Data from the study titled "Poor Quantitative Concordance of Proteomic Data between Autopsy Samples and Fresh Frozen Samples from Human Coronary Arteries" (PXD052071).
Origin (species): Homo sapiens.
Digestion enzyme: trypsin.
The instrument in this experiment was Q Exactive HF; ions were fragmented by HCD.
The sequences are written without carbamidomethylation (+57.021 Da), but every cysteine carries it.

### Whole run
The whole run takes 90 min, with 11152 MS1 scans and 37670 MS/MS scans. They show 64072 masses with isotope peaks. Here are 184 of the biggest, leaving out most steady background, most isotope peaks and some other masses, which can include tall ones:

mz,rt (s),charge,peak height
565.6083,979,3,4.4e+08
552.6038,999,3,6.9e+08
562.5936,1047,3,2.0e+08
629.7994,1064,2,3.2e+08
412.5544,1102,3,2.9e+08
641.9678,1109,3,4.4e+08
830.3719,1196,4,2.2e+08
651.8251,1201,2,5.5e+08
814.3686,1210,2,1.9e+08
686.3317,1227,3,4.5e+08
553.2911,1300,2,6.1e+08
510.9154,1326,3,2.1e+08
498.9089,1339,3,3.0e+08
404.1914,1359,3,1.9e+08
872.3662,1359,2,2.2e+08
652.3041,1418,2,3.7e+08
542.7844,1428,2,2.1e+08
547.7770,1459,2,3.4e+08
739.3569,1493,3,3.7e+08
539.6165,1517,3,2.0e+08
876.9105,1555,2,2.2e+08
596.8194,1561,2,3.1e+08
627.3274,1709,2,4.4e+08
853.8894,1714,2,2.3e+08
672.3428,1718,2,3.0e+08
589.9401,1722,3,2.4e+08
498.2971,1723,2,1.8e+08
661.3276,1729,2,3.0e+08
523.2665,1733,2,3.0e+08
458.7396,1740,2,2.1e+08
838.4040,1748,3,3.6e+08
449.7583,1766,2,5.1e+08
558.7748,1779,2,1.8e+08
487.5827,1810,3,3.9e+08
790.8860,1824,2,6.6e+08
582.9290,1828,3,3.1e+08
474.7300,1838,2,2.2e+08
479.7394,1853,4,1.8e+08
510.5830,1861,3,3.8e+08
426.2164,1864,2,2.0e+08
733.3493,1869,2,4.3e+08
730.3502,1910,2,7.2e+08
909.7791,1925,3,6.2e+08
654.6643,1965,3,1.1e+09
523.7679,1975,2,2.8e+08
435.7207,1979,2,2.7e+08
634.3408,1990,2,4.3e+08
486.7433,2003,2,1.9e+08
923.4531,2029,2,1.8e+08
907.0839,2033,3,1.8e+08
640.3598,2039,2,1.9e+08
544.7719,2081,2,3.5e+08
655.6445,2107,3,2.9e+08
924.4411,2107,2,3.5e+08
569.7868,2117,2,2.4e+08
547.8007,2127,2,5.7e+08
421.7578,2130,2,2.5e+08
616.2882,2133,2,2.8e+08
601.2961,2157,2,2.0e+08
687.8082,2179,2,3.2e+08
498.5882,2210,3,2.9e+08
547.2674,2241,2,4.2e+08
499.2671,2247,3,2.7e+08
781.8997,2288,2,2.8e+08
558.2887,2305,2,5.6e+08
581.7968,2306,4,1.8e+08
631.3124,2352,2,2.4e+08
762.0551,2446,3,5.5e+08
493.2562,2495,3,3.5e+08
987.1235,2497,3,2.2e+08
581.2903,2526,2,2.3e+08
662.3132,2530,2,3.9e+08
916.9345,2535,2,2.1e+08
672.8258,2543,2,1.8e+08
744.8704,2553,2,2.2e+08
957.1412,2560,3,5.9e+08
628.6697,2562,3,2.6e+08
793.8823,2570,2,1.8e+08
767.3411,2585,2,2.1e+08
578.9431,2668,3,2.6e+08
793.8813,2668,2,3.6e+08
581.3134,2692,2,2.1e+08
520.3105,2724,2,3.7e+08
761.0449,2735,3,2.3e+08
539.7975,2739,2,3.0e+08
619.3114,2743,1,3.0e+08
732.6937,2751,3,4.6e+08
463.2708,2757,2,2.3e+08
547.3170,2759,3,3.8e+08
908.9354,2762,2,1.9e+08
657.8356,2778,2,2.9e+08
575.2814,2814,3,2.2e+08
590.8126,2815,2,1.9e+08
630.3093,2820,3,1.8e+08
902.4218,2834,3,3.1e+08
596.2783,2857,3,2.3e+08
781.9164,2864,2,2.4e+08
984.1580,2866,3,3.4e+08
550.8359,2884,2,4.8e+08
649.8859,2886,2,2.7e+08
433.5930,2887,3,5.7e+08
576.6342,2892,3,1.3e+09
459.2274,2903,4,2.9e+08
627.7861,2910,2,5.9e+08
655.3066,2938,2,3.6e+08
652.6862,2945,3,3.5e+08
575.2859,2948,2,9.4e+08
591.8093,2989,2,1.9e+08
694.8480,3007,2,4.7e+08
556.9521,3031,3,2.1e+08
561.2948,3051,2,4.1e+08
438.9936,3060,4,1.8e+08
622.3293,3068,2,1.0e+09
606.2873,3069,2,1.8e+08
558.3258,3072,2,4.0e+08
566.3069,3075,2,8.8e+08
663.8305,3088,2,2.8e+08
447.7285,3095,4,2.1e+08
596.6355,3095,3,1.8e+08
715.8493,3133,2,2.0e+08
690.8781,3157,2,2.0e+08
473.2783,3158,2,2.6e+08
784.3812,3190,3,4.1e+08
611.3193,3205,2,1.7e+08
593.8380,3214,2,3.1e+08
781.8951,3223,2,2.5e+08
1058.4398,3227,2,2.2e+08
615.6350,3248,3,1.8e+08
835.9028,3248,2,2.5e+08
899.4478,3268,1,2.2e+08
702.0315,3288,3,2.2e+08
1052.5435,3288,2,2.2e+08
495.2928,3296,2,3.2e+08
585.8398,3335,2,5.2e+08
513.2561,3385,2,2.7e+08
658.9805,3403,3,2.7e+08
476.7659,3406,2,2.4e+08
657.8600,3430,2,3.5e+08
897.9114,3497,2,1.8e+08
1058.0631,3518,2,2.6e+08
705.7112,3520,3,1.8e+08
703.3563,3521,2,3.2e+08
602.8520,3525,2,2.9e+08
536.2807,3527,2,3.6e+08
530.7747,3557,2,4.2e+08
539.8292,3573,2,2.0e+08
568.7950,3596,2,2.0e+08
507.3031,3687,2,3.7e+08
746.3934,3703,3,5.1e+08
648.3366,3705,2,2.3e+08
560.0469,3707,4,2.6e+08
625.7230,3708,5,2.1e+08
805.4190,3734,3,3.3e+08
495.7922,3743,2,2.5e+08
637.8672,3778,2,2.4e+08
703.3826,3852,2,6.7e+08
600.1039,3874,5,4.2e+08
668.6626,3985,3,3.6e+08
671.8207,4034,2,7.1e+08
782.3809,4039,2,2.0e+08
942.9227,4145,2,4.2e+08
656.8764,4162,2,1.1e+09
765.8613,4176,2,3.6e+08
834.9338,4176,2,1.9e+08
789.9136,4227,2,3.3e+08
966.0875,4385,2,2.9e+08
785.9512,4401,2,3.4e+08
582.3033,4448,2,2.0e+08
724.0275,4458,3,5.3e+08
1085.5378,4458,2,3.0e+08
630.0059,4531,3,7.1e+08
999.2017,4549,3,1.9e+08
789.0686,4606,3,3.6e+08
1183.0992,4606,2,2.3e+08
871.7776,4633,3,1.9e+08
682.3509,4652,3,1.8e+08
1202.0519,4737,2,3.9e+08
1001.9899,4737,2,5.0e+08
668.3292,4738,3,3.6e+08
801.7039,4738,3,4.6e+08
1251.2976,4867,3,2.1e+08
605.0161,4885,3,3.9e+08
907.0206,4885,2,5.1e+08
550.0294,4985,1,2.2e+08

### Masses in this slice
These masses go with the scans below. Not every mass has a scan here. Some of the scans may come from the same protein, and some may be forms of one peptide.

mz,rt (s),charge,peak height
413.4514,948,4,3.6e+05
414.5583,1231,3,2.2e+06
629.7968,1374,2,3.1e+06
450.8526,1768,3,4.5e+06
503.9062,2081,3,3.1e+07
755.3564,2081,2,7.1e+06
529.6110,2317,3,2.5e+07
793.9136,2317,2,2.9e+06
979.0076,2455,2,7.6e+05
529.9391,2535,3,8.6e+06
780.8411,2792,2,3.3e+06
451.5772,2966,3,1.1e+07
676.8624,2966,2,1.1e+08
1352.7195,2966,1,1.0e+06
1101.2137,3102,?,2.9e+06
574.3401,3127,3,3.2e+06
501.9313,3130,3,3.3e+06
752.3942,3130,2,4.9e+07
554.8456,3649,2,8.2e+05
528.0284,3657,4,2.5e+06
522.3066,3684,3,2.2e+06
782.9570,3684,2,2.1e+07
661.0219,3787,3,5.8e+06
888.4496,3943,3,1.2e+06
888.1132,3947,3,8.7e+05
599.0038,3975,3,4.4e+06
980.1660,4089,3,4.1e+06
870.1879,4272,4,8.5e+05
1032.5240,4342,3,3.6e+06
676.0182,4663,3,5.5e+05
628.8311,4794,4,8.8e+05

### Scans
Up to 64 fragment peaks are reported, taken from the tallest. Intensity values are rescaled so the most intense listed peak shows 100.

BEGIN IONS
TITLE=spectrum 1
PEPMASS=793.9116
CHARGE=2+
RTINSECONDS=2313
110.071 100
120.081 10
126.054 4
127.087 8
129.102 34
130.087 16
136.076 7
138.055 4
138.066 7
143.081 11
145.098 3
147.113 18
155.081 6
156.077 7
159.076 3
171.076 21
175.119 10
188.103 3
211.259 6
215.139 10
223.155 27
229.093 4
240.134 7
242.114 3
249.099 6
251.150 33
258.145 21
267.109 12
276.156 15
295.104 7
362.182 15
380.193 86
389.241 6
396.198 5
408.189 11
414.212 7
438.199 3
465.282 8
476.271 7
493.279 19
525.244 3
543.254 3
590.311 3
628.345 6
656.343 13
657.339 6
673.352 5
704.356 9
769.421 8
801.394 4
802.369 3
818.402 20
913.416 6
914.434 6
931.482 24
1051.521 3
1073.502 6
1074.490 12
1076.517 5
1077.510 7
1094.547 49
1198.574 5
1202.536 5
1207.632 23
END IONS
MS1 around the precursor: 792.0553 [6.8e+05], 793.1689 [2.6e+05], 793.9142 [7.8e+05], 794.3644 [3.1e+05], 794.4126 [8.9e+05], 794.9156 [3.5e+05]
Best candidate: LEHLYLNNNSIEK (prob. 99%)
From: Prolargin (PRELP, P51888)
Fragment matches: imm(H) (110.071), y1-H2O (129.102), y1-NH3 (130.087), imm(Y) (136.076), y1 (147.113), a2 (215.139), int(HL-CO) (223.155), int(NN) (229.093), int(EH-H2O) (249.099), int(HL) (251.150), y2-H2O (258.145), int(EH) (267.109), y2 (276.156), b3-H2O (362.182), b3 (380.193), y3 (389.241), int(HLY) (414.212), a4 (465.282), y4 (476.271), b4 (493.279), int(EHLY) (543.254), y5 (590.311), a5 (628.345), b5 (656.343), y6 (704.356), b6 (769.421), y7 (818.402), y8 (931.482), y9-NH3 (1077.510), y9 (1094.547), b10 (1198.574), y10 (1207.632)

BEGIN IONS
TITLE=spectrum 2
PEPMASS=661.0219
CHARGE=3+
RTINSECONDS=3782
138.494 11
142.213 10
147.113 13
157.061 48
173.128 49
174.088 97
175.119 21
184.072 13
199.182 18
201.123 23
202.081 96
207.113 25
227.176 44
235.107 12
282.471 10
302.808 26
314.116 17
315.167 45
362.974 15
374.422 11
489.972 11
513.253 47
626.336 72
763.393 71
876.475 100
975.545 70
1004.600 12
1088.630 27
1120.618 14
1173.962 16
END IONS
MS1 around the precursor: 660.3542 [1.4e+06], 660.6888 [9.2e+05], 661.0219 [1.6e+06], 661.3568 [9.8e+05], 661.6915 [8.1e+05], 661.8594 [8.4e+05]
Best candidate: NSFNISN[Deamidated]LLVLHLSHNR as its M+2 isotope (prob. 50%); or NSFN[Deamidated]ISNLLVLHLSHNR as its M+2 isotope (prob. 35%)
From: Prolargin (PRELP, P51888)
Fragment matches for the leading candidate: int(IS-CO) (173.128), a2 (174.088), y1 (175.119), b2-H2O (184.072), int(LL-CO) (199.182), int(IS) (201.123), b2 (202.081), int(SF-CO) (207.113), int(LL) (227.176), int(SF) (235.107), int(NIS) (315.167), y4 (513.253), y5 (626.336), y6 (763.393), y7 (876.475), y8 (975.545), y9 (1088.630)

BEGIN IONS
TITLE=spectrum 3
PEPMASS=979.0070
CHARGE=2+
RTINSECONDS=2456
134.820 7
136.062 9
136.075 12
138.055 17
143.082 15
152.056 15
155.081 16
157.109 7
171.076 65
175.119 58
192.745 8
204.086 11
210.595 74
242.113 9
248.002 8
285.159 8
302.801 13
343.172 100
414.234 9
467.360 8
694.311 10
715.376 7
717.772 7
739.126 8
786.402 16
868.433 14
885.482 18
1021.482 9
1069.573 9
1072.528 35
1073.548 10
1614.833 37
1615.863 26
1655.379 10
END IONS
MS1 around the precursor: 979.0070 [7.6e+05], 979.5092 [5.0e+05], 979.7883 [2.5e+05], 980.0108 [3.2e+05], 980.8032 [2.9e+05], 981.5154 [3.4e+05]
Best candidate: RAN[Deamidated]TSALAVPSPVSNSASAR (prob. 90%)
From: Laminin subunit beta-2 (LAMB2, P55268)
Fragment matches: y1-H2O (157.109), y1 (175.119), b3 (343.172), b7 (715.376), b8 (786.402), b9 (885.482), b11 (1069.573), y11 (1072.528), y17 (1614.833)

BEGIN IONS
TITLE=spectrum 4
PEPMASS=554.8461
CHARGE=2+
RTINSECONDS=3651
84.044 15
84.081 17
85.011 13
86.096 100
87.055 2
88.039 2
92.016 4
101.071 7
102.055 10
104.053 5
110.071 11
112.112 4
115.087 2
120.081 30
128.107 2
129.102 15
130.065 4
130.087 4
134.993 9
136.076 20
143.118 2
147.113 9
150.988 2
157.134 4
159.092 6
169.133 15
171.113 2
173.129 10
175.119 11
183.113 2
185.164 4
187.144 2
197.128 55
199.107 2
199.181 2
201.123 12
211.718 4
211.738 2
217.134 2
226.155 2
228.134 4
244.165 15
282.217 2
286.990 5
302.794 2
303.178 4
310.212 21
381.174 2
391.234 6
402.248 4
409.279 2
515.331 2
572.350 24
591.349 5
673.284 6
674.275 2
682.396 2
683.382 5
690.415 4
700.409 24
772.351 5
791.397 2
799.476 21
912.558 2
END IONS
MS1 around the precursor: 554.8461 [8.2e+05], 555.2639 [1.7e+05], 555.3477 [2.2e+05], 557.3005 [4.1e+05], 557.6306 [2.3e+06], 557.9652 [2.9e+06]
Best candidate: [Delta:H(2)C(2)]-LGIVQGIVGAR (prob. 85%)
From: Laminin subunit beta-2 (LAMB2, P55268)
Fragment matches: imm(Q-NH3) (84.044), imm(L/I) (86.096), imm(Q) (101.071), a1 (112.112), int(GI-CO) (143.118), a2 (169.133), int(GI) (171.113), y1 (175.119), b2 (197.128), int(VQ) (228.134), a3 (282.217), y3 (303.178), b3 (310.212), y4 (402.248), b4 (409.279), y5 (515.331), y6 (572.350), y7-NH3 (683.382), b7-NH3 (690.415), y7 (700.409), y8 (799.476), y9 (912.558)

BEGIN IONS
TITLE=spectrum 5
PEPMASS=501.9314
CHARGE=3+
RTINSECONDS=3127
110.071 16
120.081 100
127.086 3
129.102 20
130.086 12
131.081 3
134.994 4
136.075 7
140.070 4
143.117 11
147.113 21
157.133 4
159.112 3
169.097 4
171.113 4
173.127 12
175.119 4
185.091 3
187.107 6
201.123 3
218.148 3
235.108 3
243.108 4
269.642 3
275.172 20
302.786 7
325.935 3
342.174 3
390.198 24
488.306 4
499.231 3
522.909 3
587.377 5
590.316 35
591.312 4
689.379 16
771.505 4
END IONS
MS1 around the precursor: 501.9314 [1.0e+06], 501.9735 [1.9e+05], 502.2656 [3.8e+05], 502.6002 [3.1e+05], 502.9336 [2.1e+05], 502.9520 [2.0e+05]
Best candidate: VNQPASFAVSLN[Deamidated]GAK (prob. 99%)
From: Filamin-A (FLNA, P21333)
Fragment matches: imm(F) (120.081), y1-H2O (129.102), y1-NH3 (130.086), int(AV-CO) (143.117), y1 (147.113), int(VS-CO) (159.112), int(PA) (169.097), int(AV) (171.113), int(VS) (187.107), y2-NH3 (201.123), y2 (218.148), int(SF) (235.108), int(NQ) (243.108), y3 (275.172), b3 (342.174), y4 (390.198), y6 (590.316), y7 (689.379)

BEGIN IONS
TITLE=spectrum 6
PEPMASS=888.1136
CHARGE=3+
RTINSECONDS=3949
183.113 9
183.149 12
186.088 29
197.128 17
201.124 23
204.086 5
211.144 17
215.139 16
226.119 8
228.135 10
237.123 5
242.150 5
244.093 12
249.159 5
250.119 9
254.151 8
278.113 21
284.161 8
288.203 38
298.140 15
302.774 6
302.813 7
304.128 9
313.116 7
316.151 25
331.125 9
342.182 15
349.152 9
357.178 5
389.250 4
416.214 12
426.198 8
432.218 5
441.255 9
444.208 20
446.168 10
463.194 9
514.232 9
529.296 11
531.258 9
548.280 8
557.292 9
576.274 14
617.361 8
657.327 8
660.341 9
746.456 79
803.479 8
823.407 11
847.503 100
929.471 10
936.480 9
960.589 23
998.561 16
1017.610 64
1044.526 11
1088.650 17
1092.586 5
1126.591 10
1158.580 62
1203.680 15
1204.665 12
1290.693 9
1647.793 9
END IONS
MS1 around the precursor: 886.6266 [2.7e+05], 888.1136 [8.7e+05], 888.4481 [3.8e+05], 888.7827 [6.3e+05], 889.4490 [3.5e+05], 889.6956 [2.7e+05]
Best candidate: ANYNLPIMVTDSGKPPMTN[Deamidated]ITDLR (prob. 85%)
From: Cadherin-13 (CDH13, P55290)
Fragment matches: b2 (186.088), y2 (288.203), b3 (349.152), b4-NH3 (446.168), b4 (463.194), y9^2 (531.258), a5 (548.280), b5 (576.274), y5 (617.361), y10 (1158.580)

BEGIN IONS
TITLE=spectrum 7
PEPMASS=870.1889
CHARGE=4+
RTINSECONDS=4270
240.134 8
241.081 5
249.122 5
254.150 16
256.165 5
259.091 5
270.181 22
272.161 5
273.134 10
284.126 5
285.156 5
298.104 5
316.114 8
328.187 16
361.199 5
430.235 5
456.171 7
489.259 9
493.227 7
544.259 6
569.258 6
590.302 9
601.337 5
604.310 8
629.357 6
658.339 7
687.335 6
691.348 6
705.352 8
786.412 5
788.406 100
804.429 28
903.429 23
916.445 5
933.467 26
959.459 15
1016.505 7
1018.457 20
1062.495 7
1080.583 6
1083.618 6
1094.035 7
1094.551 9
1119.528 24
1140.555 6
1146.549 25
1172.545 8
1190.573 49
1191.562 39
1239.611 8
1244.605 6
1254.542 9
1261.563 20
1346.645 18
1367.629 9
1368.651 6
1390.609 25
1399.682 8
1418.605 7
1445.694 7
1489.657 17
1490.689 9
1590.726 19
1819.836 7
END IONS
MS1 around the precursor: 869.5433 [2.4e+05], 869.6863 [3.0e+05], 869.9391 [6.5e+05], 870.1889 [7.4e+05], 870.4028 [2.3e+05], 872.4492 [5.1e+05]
Best candidate: KEFQATVEEGAVGVIVN[Deamidated]LTVEDKDDPTTGAWR as its M+2 isotope (prob. 90%)
From: Cadherin-13 (CDH13, P55290)
Fragment matches: b2-H2O (240.134), int(EE-H2O) (241.081), int(ATV-H2O) (254.150), int(VGV) (256.165), int(EE) (259.091), int(GVI) (270.181), int(ATV) (272.161), int(GAVG) (285.156), int(EEG-H2O) (298.104), int(EEG) (316.114), int(IVN[Deamidated]) (328.187), y2 (361.199), y4 (489.259), y5 (590.302), b5 (604.310), b6-H2O (687.335), y6 (691.348), b6 (705.352), y22^3 (786.412), y7 (788.406), b7 (804.429), y8 (903.429), b8-NH3 (916.445), b8 (933.467), y17^2 (959.459), y9 (1018.457), b9 (1062.495), y20^2 (1094.035), b10 (1119.528), y10 (1146.549), b11-H2O (1172.545), b11 (1190.573), y11 (1261.563), b13 (1346.645), y12 (1390.609), y14 (1590.726)

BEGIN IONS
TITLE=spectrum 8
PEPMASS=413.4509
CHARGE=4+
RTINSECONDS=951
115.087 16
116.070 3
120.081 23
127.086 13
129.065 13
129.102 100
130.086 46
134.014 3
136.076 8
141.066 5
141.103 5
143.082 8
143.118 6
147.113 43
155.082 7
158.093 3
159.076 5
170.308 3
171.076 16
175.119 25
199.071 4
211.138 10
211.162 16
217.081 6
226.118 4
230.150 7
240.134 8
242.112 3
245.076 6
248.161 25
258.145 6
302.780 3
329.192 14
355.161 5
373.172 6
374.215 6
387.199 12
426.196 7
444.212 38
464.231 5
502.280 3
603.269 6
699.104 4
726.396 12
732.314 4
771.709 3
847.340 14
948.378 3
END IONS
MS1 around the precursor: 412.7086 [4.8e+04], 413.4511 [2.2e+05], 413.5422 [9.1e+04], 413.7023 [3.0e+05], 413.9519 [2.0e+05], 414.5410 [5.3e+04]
Best candidate: KEDALN[Deamidated]ETRESETK (prob. 80%)
From: Clusterin (CLU, P10909), if the peptide is right
Fragment matches: y2-NH3^2 (116.070), y1-H2O (129.102), y1-NH3 (130.086), y1 (147.113), a2 (230.150), b2-H2O (240.134), y2 (248.161), b2 (258.145), b3-H2O (355.161), b3 (373.172), int(ETR) (387.199), b4-H2O (426.196), b4 (444.212), y4 (464.231)

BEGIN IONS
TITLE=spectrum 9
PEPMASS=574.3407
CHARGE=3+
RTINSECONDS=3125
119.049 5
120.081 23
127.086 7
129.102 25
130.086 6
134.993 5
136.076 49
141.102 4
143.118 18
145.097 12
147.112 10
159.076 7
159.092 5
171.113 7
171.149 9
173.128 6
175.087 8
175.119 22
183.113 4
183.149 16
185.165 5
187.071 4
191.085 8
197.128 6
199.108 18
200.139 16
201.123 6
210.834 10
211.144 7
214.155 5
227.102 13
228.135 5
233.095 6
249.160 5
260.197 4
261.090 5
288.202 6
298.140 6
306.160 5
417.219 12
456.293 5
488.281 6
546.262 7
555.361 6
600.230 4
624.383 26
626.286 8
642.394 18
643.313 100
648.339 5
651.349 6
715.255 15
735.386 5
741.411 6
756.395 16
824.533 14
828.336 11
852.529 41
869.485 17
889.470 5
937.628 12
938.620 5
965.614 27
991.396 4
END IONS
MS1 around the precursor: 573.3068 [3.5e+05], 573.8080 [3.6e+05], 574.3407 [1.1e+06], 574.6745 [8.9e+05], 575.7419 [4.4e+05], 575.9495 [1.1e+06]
Best candidate: RSIVVSPILIPENQR (prob. 99%)
From: Cadherin-13 (CDH13, P55290)
Fragment matches: y1 (175.119), y3 (417.219), b4 (456.293), y4 (546.262), b5 (555.361), b6-H2O (624.383), y5-NH3 (626.286), b6 (642.394), y5 (643.313), y6 (756.395), a8 (824.533), b8 (852.529), y7 (869.485), b9 (965.614)

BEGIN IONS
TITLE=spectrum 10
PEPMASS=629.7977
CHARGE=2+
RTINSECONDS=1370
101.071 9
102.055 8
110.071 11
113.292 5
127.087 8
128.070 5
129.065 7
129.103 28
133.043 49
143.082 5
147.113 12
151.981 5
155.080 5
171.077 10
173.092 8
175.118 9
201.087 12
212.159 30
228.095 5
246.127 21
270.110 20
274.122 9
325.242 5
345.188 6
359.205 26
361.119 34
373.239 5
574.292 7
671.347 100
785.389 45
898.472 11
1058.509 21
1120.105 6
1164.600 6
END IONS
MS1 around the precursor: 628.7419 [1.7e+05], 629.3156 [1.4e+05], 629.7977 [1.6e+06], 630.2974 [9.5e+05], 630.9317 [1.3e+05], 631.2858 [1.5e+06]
Best candidate: AECLNPSQPSR (prob. 99%)
From: Nidogen-1 (NID1, P14543)
Fragment matches: imm(Q) (101.071), imm(E) (102.055), imm(C(cam)) (133.043), a2 (173.092), y1 (175.118), b2 (201.087), int(CL-CO) (246.127), int(CL) (274.122), y3 (359.205), b3 (361.119), y5 (574.292), y6 (671.347), y7 (785.389), y8 (898.472), y9 (1058.509)

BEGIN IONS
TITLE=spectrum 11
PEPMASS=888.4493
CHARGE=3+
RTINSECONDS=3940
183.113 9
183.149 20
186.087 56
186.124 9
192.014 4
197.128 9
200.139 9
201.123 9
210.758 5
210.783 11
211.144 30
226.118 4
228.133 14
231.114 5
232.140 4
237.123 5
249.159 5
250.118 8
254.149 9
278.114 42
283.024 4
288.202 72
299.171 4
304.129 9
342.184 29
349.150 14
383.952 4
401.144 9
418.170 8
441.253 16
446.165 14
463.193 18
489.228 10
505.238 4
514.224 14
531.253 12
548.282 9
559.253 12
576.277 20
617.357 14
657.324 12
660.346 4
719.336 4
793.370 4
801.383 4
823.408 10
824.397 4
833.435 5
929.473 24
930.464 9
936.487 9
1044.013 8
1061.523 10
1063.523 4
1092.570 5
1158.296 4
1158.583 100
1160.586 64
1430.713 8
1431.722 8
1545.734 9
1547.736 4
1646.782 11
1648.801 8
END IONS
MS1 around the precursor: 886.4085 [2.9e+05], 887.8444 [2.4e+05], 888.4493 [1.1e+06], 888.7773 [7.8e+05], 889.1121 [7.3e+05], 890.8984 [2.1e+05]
Best candidate: ANYNLPIMVTDSGKPPMTN[Deamidated]ITDLR as its M+1 isotope (prob. 90%)
From: Cadherin-13 (CDH13, P55290)
Fragment matches: int(VT-H2O) (183.113), int(LP-CO) (183.149), b2 (186.087), int(GK) (186.124), int(NL-CO) (200.139), int(VT) (201.123), int(LP) (211.144), int(NL) (228.133), int(MV) (231.114), int(NY-CO) (250.118), int(NY) (278.114), y2 (288.202), int(PIM) (342.184), b3 (349.150), int(PIMV) (441.253), b4-NH3 (446.165), b4 (463.193), int(NYNL) (505.238), a5 (548.282), b5-NH3 (559.253), b5 (576.277), y5 (617.357), int(PIMVTD) (657.324), y7 (833.435), y19^2 (1044.013), y9 (1061.523), y10 (1158.583), y13 (1430.713), y13 13C (1431.722), y14 (1545.734), y15 (1646.782)

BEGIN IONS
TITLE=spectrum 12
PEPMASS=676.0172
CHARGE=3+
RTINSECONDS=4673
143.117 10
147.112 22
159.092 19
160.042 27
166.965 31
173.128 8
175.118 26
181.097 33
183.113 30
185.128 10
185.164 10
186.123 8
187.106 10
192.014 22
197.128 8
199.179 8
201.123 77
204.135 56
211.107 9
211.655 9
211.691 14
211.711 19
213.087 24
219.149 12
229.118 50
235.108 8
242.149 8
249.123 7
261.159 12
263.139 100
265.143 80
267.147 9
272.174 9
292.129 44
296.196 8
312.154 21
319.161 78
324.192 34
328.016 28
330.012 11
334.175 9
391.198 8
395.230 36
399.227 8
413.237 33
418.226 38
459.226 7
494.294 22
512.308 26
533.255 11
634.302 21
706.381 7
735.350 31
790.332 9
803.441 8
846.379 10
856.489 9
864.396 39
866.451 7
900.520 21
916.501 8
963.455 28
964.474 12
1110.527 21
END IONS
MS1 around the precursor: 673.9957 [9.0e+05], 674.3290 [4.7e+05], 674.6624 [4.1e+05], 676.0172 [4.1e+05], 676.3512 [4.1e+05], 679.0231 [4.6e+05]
Best candidate: EVIAVYQLFVETTDVN[Deamidated]GK (prob. 99%)
From: Cadherin-13 (CDH13, P55290)
Fragment matches: y1 (147.112), int(IA) (185.128), y2-H2O (186.123), y2-NH3 (187.106), a2 (201.123), y2 (204.135), b2-H2O (211.107), b2 (229.118), int(QL) (242.149), int(LF) (261.159), int(VY) (263.139), int(YQ) (292.129), y3 (319.161), b3-H2O (324.192), int(AVY) (334.175), int(VYQ) (391.198), b4-H2O (395.230), b4 (413.237), y4 (418.226), b5-H2O (494.294), b5 (512.308), y5 (533.255), y6 (634.302), y7 (735.350), y8-H2O (846.379), y8 (864.396), b8 (916.501), y9 (963.455), y10 (1110.527)

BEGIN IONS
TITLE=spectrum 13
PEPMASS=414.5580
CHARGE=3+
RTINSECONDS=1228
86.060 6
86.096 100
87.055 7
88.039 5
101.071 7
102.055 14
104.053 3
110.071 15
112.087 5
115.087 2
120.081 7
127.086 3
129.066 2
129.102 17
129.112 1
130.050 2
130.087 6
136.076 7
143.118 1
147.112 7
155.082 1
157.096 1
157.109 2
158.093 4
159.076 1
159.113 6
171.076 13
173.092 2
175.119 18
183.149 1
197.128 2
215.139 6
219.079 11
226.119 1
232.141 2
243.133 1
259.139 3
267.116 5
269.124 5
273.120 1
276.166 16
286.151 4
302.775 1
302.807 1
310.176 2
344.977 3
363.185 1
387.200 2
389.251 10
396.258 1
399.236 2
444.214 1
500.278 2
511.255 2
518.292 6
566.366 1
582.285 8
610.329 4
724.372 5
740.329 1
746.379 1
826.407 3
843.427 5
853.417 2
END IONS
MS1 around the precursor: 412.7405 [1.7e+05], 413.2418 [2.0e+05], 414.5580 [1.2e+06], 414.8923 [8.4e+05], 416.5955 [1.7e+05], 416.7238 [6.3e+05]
Best candidate: LERPGGNEITR (prob. 99%)
From: Fibrinogen alpha chain (FGA, P02671)
Fragment matches: imm(L/I) (86.096), imm(N) (87.055), imm(E) (102.055), imm(R-NH3) (112.087), int(PG-CO) (127.086), imm(R) (129.112), int(PG) (155.082), y1-H2O (157.109), y1-NH3 (158.093), y1 (175.119), a2 (215.139), b2 (243.133), y2-NH3 (259.139), y2 (276.166), int(ER) (286.151), y3 (389.251), b3 (399.236), y4 (518.292), b6 (610.329), b7 (724.372), y7 (746.379), y8-NH3 (826.407), y8 (843.427), b8 (853.417)

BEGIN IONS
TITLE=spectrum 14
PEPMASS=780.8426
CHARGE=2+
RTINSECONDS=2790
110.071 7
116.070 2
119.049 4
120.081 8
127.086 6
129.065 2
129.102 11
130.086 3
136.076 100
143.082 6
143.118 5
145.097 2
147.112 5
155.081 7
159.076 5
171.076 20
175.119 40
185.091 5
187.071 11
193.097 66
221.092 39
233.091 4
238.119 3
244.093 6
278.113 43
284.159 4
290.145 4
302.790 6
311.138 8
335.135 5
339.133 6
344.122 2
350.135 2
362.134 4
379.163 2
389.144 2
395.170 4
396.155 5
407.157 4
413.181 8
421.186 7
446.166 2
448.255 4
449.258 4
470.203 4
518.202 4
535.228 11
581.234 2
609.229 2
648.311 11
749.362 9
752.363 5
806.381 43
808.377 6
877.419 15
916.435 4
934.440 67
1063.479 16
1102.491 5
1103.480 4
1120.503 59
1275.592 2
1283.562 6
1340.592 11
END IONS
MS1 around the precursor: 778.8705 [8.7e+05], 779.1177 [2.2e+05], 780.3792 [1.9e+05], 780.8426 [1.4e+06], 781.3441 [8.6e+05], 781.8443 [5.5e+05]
Best candidate: GYGYGQ[Deamidated]GAGTLNMDR (prob. 99%)
From: Cysteine and glycine-rich protein 2 (CSRP2, Q16527)
Fragment matches: int(GA) (129.065), imm(Y) (136.076), int(GT) (159.076), y1 (175.119), int(GQ[Deamidated]) (187.071), a2 (193.097), b2 (221.092), int(GQ[Deamidated]G) (244.093), b3 (278.113), y2 (290.145), int(YGQ[Deamidated]) (350.135), int(GYGQ[Deamidated]) (407.157), y3 (421.186), y4-NH3 (518.202), y4 (535.228), b6-H2O (609.229), y5 (648.311), y6 (749.362), y7 (806.381), y8 (877.419), y9-H2O (916.435), y9 (934.440), y10 (1063.479), y11-H2O (1102.491), y11-NH3 (1103.480), y11 (1120.503), y12 (1283.562), y13 (1340.592)

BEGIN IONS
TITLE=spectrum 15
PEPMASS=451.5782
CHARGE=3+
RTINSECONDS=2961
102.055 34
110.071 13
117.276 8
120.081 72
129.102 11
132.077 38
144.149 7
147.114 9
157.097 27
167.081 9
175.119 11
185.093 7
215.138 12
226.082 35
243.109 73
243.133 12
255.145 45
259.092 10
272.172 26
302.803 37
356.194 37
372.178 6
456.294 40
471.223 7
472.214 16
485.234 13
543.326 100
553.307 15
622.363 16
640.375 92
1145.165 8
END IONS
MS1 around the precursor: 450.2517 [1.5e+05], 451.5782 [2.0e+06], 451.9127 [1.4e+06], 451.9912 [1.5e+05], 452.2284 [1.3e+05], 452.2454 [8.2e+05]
Best candidate: NQLEEVPSALPR (prob. 99%)
From: Prolargin (PRELP, P51888)
Fragment matches: imm(E) (102.055), int(PS-CO) (157.097), int(PS-H2O) (167.081), y1 (175.119), int(PS) (185.093), int(LE-CO) (215.138), b2-NH3 (226.082), b2 (243.109), int(LE) (243.133), y2-NH3 (255.145), int(EE) (259.092), y2 (272.172), b3 (356.194), int(LEE) (372.178), y4 (456.294), b4 (485.234), y5 (543.326), y6-H2O (622.363), y6 (640.375)

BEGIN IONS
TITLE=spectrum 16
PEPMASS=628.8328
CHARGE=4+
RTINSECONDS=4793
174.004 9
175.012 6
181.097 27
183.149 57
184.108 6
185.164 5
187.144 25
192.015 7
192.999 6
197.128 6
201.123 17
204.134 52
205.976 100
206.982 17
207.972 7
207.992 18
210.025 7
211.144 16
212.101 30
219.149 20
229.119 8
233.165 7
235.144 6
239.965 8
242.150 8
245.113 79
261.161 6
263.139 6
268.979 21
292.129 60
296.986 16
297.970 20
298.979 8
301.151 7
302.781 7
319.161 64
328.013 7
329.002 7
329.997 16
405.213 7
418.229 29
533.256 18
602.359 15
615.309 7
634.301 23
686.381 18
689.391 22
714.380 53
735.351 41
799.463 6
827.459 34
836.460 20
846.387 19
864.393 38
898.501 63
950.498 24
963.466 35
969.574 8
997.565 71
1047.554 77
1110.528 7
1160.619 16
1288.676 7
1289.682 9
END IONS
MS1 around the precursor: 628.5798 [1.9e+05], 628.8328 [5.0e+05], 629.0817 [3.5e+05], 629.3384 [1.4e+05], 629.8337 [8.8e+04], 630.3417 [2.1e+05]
Best candidate: TLDREVIAVYQLFVETTDVN[Deamidated]GK as its M+1 isotope (prob. 90%)
From: Cadherin-13 (CDH13, P55290)
Fragment matches: a2 (187.144), b2-H2O (197.128), int(LD-CO) (201.123), y2 (204.134), int(LD) (229.119), int(LF-CO) (233.165), int(VY-CO) (235.144), int(QL) (242.150), int(LF) (261.161), int(VY) (263.139), int(YQ) (292.129), y3-H2O (301.151), y3 (319.161), int(YQL) (405.213), y4 (418.229), y5 (533.256), b5 (615.309), y6 (634.301), a6 (686.381), b6 (714.380), y7 (735.351), a7 (799.463), b7 (827.459), y8-H2O (846.387), y8 (864.393), b8 (898.501), y9 (963.466), a9 (969.574), b9 (997.565), y10 (1110.528), b10 (1160.619), b11 (1288.676), b11 13C (1289.682)

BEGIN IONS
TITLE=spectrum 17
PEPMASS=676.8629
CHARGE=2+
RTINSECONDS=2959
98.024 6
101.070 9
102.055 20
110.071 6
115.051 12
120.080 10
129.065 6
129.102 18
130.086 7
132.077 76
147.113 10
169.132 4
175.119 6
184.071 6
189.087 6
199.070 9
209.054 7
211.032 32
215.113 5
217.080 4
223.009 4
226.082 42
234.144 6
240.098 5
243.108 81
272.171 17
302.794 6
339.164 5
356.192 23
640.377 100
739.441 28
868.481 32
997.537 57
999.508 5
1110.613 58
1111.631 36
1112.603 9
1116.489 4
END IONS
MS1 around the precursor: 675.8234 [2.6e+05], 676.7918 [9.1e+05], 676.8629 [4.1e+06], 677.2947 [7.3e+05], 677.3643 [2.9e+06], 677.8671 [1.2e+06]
The same neutral mass as scan 15, in a different charge state and at about the same time. Shared peaks include that scan's b2, b3, y1, y2 and y6.
Best candidate: NQLEEVPSALPR (prob. 99%)
From: Prolargin (PRELP, P51888)
Fragment matches: imm(Q) (101.070), imm(E) (102.055), y1 (175.119), a2 (215.113), b2-NH3 (226.082), b2 (243.108), y2 (272.171), b3-NH3 (339.164), b3 (356.192), y6 (640.377), y7 (739.441), y8 (868.481), y9 (997.537), y10 (1110.613)

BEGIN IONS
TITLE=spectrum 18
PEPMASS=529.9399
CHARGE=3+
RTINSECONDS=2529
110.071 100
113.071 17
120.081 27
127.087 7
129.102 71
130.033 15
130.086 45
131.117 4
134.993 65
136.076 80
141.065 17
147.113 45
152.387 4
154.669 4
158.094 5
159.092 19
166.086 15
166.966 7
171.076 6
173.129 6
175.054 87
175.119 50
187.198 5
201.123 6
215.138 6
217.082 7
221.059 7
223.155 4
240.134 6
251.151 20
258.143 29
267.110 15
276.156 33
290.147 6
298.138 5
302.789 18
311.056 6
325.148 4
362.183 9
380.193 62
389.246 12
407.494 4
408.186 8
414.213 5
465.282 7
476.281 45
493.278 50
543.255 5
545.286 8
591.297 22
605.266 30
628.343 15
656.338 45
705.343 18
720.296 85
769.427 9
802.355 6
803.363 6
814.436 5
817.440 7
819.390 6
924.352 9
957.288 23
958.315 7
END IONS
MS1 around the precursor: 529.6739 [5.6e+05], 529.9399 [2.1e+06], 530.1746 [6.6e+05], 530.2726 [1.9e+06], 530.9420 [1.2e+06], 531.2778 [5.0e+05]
Against scan 1, this peptide measures about 0.99 Da heavier. The peaks in common include scan 1's b3, b4, b5, b6, y1 and y2. Shifted by that mass: scan 1's y5 to 591.297, y6 to 705.343, y7 to 819.390.
Best candidate: LEHLYLNNN[Deamidated]SIEK (prob. 95%)
From: Prolargin (PRELP, P51888)
Fragment matches: imm(H) (110.071), y1-H2O (129.102), y1-NH3 (130.086), imm(Y) (136.076), y1 (147.113), int(SI-CO) (173.129), int(SI) (201.123), a2 (215.138), int(HL-CO) (223.155), int(HL) (251.151), y2-H2O (258.143), int(EH) (267.110), y2 (276.156), b3-H2O (362.183), b3 (380.193), int(HLY) (414.213), a4 (465.282), b4 (493.278), int(EHLY) (543.255), y5 (591.297), a5 (628.343), b5 (656.338), y6 (705.343), b6 (769.427), y7-NH3 (802.355), y7-NH3 13C (803.363), y7 (819.390)

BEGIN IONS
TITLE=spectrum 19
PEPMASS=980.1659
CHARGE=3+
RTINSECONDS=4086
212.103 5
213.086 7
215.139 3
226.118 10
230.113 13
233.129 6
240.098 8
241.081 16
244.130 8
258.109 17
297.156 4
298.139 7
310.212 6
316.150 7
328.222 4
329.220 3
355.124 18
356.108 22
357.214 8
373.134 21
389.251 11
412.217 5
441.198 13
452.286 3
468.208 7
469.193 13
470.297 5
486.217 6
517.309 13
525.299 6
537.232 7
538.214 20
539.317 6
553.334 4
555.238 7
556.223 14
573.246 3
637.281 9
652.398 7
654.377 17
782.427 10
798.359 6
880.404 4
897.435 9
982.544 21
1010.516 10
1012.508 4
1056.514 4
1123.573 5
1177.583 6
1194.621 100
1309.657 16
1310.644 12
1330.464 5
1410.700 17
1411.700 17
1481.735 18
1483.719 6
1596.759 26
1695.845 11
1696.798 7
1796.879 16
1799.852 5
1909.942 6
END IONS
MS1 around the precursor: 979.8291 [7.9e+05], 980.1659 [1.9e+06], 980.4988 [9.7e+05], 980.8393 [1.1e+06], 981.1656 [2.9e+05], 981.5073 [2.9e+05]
Best candidate: QEDLSVGSVLLTVN[Deamidated]ATDPDSLQHQTIR as its M+1 isotope (prob. 90%)
From: Cadherin-13 (CDH13, P55290)
Fragment matches: int(DP) (213.086), int(LT) (215.139), int(SVG-H2O) (226.118), a2 (230.113), b2-H2O (240.098), b2-NH3 (241.081), int(SVG) (244.130), b2 (258.109), int(DLS-H2O) (298.139), int(LLT-H2O) (310.212), int(DLS) (316.150), int(LLT) (328.222), b3-H2O (355.124), b3-NH3 (356.108), int(LSVG) (357.214), b3 (373.134), y3 (389.251), b4-H2O (468.208), b4-NH3 (469.193), b4 (486.217), y4 (517.309), b5-H2O (555.238), b5-NH3 (556.223), b5 (573.246), y5 (654.377), y6 (782.427), b8-H2O (798.359), b9-H2O (897.435), y8 (982.544), b10-H2O (1010.516), y10-NH3 (1177.583), y10 (1194.621), y11 (1309.657), y12 (1410.700), y12 13C (1411.700), y13 (1481.735), y14 (1596.759), y15 (1695.845), y16 (1796.879), y17 (1909.942)

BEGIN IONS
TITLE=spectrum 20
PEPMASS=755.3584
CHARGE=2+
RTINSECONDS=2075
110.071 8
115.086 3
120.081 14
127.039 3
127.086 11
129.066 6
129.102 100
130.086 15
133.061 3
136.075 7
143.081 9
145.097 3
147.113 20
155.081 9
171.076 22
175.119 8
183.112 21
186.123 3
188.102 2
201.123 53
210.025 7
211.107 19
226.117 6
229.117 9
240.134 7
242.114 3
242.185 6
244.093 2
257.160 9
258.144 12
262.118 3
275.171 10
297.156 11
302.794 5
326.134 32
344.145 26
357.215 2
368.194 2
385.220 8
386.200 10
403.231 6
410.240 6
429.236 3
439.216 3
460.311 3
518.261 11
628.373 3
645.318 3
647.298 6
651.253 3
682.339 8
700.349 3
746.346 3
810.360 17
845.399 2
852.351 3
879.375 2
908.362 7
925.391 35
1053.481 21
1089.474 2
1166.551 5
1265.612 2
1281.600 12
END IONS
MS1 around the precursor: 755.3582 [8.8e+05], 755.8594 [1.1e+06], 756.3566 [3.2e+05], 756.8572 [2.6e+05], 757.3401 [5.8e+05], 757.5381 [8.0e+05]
Best candidate: EVDLKDYEDQQK (prob. 99%)
From: Fibrinogen alpha chain (FGA, P02671)
Fragment matches: y1-H2O (129.102), y1-NH3 (130.086), imm(Y) (136.075), y1 (147.113), a2 (201.123), b2-H2O (211.107), b2 (229.117), int(LK) (242.185), int(DQ) (244.093), y2-H2O (257.160), y2-NH3 (258.144), y2 (275.171), b3-H2O (326.134), b3 (344.145), y3-H2O (385.220), y3-NH3 (386.200), y3 (403.231), b4-H2O (439.216), y4 (518.261), y5 (647.298), b6-H2O (682.339), b6 (700.349), parent-H2O^2 (746.346), y6 (810.360), b7-H2O (845.399), y7-NH3 (908.362), y7 (925.391), y8 (1053.481), b9-H2O (1089.474), y10 (1281.600)

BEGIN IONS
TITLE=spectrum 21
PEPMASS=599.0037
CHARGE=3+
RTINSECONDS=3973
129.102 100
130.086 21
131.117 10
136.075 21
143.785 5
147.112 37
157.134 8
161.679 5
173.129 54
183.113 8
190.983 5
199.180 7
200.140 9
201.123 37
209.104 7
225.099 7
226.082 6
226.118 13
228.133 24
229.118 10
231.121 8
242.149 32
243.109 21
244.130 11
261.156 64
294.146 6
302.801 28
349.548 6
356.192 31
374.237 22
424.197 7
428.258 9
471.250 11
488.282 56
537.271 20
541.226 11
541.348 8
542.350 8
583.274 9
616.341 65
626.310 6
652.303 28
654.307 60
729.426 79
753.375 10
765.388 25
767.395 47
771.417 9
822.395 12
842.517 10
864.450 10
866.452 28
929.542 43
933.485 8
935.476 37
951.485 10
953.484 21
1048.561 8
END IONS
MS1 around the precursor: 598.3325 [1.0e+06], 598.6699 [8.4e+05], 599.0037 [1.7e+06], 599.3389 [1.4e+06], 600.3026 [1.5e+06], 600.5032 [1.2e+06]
Best candidate: INN[Deamidated]THALVSLLQNLNK as its M+2 isotope (prob. 55%); or IN[Deamidated]NTHALVSLLQNLNK as its M+2 isotope (prob. 30%)
From: Cadherin-13 (CDH13, P55290)
Fragment matches for the leading candidate: y1-H2O (129.102), y1-NH3 (130.086), y1 (147.112), int(SL-CO) (173.129), int(SL-H2O) (183.113), a2 (200.140), int(SL) (201.123), int(HA) (209.104), b2 (228.133), int(LQ) (242.149), int(QN) (243.109), y2-NH3 (244.130), y2 (261.156), int(LQN) (356.192), y3 (374.237), y4-NH3 (471.250), y4 (488.282), y5 (616.341), b6 (652.303), y6 (729.426), b7 (765.388), y7 (842.517), b8 (864.450), y8 (929.542), b9-H2O (933.485), b9 (951.485)

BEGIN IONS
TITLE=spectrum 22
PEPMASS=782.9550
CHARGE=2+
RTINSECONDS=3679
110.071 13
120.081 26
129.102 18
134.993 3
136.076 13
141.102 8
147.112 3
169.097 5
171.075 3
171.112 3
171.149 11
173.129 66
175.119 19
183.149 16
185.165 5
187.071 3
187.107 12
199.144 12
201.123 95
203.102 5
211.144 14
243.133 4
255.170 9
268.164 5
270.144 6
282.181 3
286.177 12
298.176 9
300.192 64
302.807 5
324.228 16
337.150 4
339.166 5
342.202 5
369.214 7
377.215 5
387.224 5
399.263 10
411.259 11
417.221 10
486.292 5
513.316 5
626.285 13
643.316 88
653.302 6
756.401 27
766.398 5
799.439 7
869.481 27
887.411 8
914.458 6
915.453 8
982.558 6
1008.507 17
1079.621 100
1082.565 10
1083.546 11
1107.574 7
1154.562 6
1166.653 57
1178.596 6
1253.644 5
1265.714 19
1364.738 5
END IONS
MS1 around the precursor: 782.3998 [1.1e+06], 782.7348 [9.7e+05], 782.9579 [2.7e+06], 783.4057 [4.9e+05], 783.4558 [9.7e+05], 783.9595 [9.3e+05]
Compared with scan 9, the neutral mass is about 156.10 Da lighter. The peaks in common include scan 9's y1, y3, y5, y6 and y7. Shifted by that mass: that scan's b4 to 300.192 (b3 here), b5 to 399.263 (b4 here), b6 to 486.292 (b5 here).
Best candidate: SIVVSPILIPENQR (prob. 99%)
From: Cadherin-13 (CDH13, P55290)
Fragment matches: int(VS-H2O) (169.097), int(VV-CO) (171.149), a2 (173.129), y1 (175.119), int(PI-CO) (183.149), int(VS) (187.107), int(VV) (199.144), b2 (201.123), int(PI) (211.144), int(VVS-H2O) (268.164), b3-H2O (282.181), int(VVS) (286.177), int(SPI) (298.176), b3 (300.192), int(PIL) (324.228), b4 (399.263), int(SPIL) (411.259), y3 (417.221), b5 (486.292), y5-NH3 (626.285), y5 (643.316), y6 (756.401), y7 (869.481), y9 (1079.621), y10 (1166.653), y11 (1265.714)

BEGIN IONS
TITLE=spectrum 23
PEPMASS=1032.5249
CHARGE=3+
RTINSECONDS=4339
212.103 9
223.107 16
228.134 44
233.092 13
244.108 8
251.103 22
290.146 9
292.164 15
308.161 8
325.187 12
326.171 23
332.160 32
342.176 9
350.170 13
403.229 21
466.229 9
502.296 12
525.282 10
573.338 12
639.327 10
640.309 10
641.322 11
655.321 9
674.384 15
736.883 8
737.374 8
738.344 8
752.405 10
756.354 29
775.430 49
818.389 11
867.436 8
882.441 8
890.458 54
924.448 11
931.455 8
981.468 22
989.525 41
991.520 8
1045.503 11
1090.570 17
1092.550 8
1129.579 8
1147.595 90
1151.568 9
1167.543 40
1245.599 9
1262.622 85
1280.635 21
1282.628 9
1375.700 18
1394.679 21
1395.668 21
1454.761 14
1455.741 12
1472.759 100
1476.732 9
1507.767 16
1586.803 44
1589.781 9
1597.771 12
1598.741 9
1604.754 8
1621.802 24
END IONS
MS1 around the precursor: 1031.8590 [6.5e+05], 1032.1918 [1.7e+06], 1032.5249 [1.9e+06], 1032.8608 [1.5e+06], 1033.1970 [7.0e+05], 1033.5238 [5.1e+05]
Best candidate: YSVYKDPAGWLNINPIN[Deamidated]GTVDTTAVLDR as its M+2 isotope (prob. 90%)
From: Cadherin-13 (CDH13, P55290)
Fragment matches: int(NP) (212.103), a2 (223.107), int(LN) (228.134), b2-H2O (233.092), int(GW) (244.108), b2 (251.103), y2 (290.146), int(YK) (292.164), int(INP) (325.187), int(PIN[Deamidated]) (326.171), b3-H2O (332.160), int(NIN) (342.176), b3 (350.170), y3 (403.229), y4 (502.296), int(PAGWL) (525.282), y5 (573.338), int(PAGWLN) (639.327), b5 (641.322), y6 (674.384), y14^2 (736.883), b6-H2O (738.344), b6 (756.354), y7 (775.430), y8 (890.458), b8 (924.448), b9 (981.468), y9 (989.525), y10 (1090.570), y11-H2O (1129.579), y11 (1147.595), b21-NH3^2 (1151.568), b10 (1167.543), y12-NH3 (1245.599), y12 (1262.622), b11 (1280.635), y13 (1375.700), b12 (1394.679), y14-H2O (1454.761), y14-NH3 (1455.741), y14 (1472.759), b13 (1507.767), y15 (1586.803), b14 (1621.802)

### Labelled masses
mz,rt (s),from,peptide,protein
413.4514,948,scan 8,KEDALN[Deamidated]ETRESETK (uncertain),"CLU, if the peptide is right"
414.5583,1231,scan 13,LERPGGNEITR,FGA
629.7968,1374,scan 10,AECLNPSQPSR,NID1
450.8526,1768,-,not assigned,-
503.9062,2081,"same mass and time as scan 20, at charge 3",EVDLKDYEDQQK,FGA
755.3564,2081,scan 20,EVDLKDYEDQQK,FGA
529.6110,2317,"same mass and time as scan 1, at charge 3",LEHLYLNNNSIEK,PRELP
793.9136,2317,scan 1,LEHLYLNNNSIEK,PRELP
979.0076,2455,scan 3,RAN[Deamidated]TSALAVPSPVSNSASAR,LAMB2
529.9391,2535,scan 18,LEHLYLNNN[Deamidated]SIEK,PRELP
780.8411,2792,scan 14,GYGYGQ[Deamidated]GAGTLNMDR,CSRP2
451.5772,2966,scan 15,NQLEEVPSALPR,PRELP
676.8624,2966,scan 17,NQLEEVPSALPR,PRELP
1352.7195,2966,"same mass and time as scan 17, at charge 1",NQLEEVPSALPR,PRELP
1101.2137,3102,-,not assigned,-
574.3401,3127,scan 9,RSIVVSPILIPENQR,CDH13
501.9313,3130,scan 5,VNQPASFAVSLN[Deamidated]GAK,FLNA
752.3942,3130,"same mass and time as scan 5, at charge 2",VNQPASFAVSLN[Deamidated]GAK,FLNA
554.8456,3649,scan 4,[Delta:H(2)C(2)]-LGIVQGIVGAR,LAMB2
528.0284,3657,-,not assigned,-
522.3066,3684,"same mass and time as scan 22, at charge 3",SIVVSPILIPENQR,CDH13
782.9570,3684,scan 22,SIVVSPILIPENQR,CDH13
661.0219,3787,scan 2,NSFNISN[Deamidated]LLVLHLSHNR as its M+2 isotope (uncertain),PRELP
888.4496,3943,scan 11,ANYNLPIMVTDSGKPPMTN[Deamidated]ITDLR as its M+1 isotope,CDH13
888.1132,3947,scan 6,ANYNLPIMVTDSGKPPMTN[Deamidated]ITDLR,CDH13
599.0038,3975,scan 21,INN[Deamidated]THALVSLLQNLNK as its M+2 isotope (uncertain),CDH13
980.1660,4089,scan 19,QEDLSVGSVLLTVN[Deamidated]ATDPDSLQHQTIR as its M+1 isotope,CDH13
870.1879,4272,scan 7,KEFQATVEEGAVGVIVN[Deamidated]LTVEDKDDPTTGAWR as its M+2 isotope,CDH13
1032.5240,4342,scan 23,YSVYKDPAGWLNINPIN[Deamidated]GTVDTTAVLDR as its M+2 isotope,CDH13
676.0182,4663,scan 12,EVIAVYQLFVETTDVN[Deamidated]GK,CDH13
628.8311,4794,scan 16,TLDREVIAVYQLFVETTDVN[Deamidated]GK as its M+1 isotope,CDH13

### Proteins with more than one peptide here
- Scans 1, 2, 15, 17 and 18: 3 peptides of Prolargin (PRELP, P51888). These scans cover residues 160-171, 286-302 and 313-325 of its 382 residues.
- Scans 3 and 4: 2 peptides of Laminin subunit beta-2 (LAMB2, P55268). These scans cover residues 1238-1248 and 1346-1365 of its 1798 residues.
- Scans 6, 7, 9, 11, 12, 16, 19, 21, 22 and 23: 9 peptides of Cadherin-13 (CDH13, P55290). These scans cover residues 138-152, 202-223, 366-397, 487-541 and 637-676 of its 713 residues.
- Scans 13 and 20: 2 peptides of Fibrinogen alpha chain (FGA, P02671). These scans cover residues 191-202 and 261-271 of its 866 residues.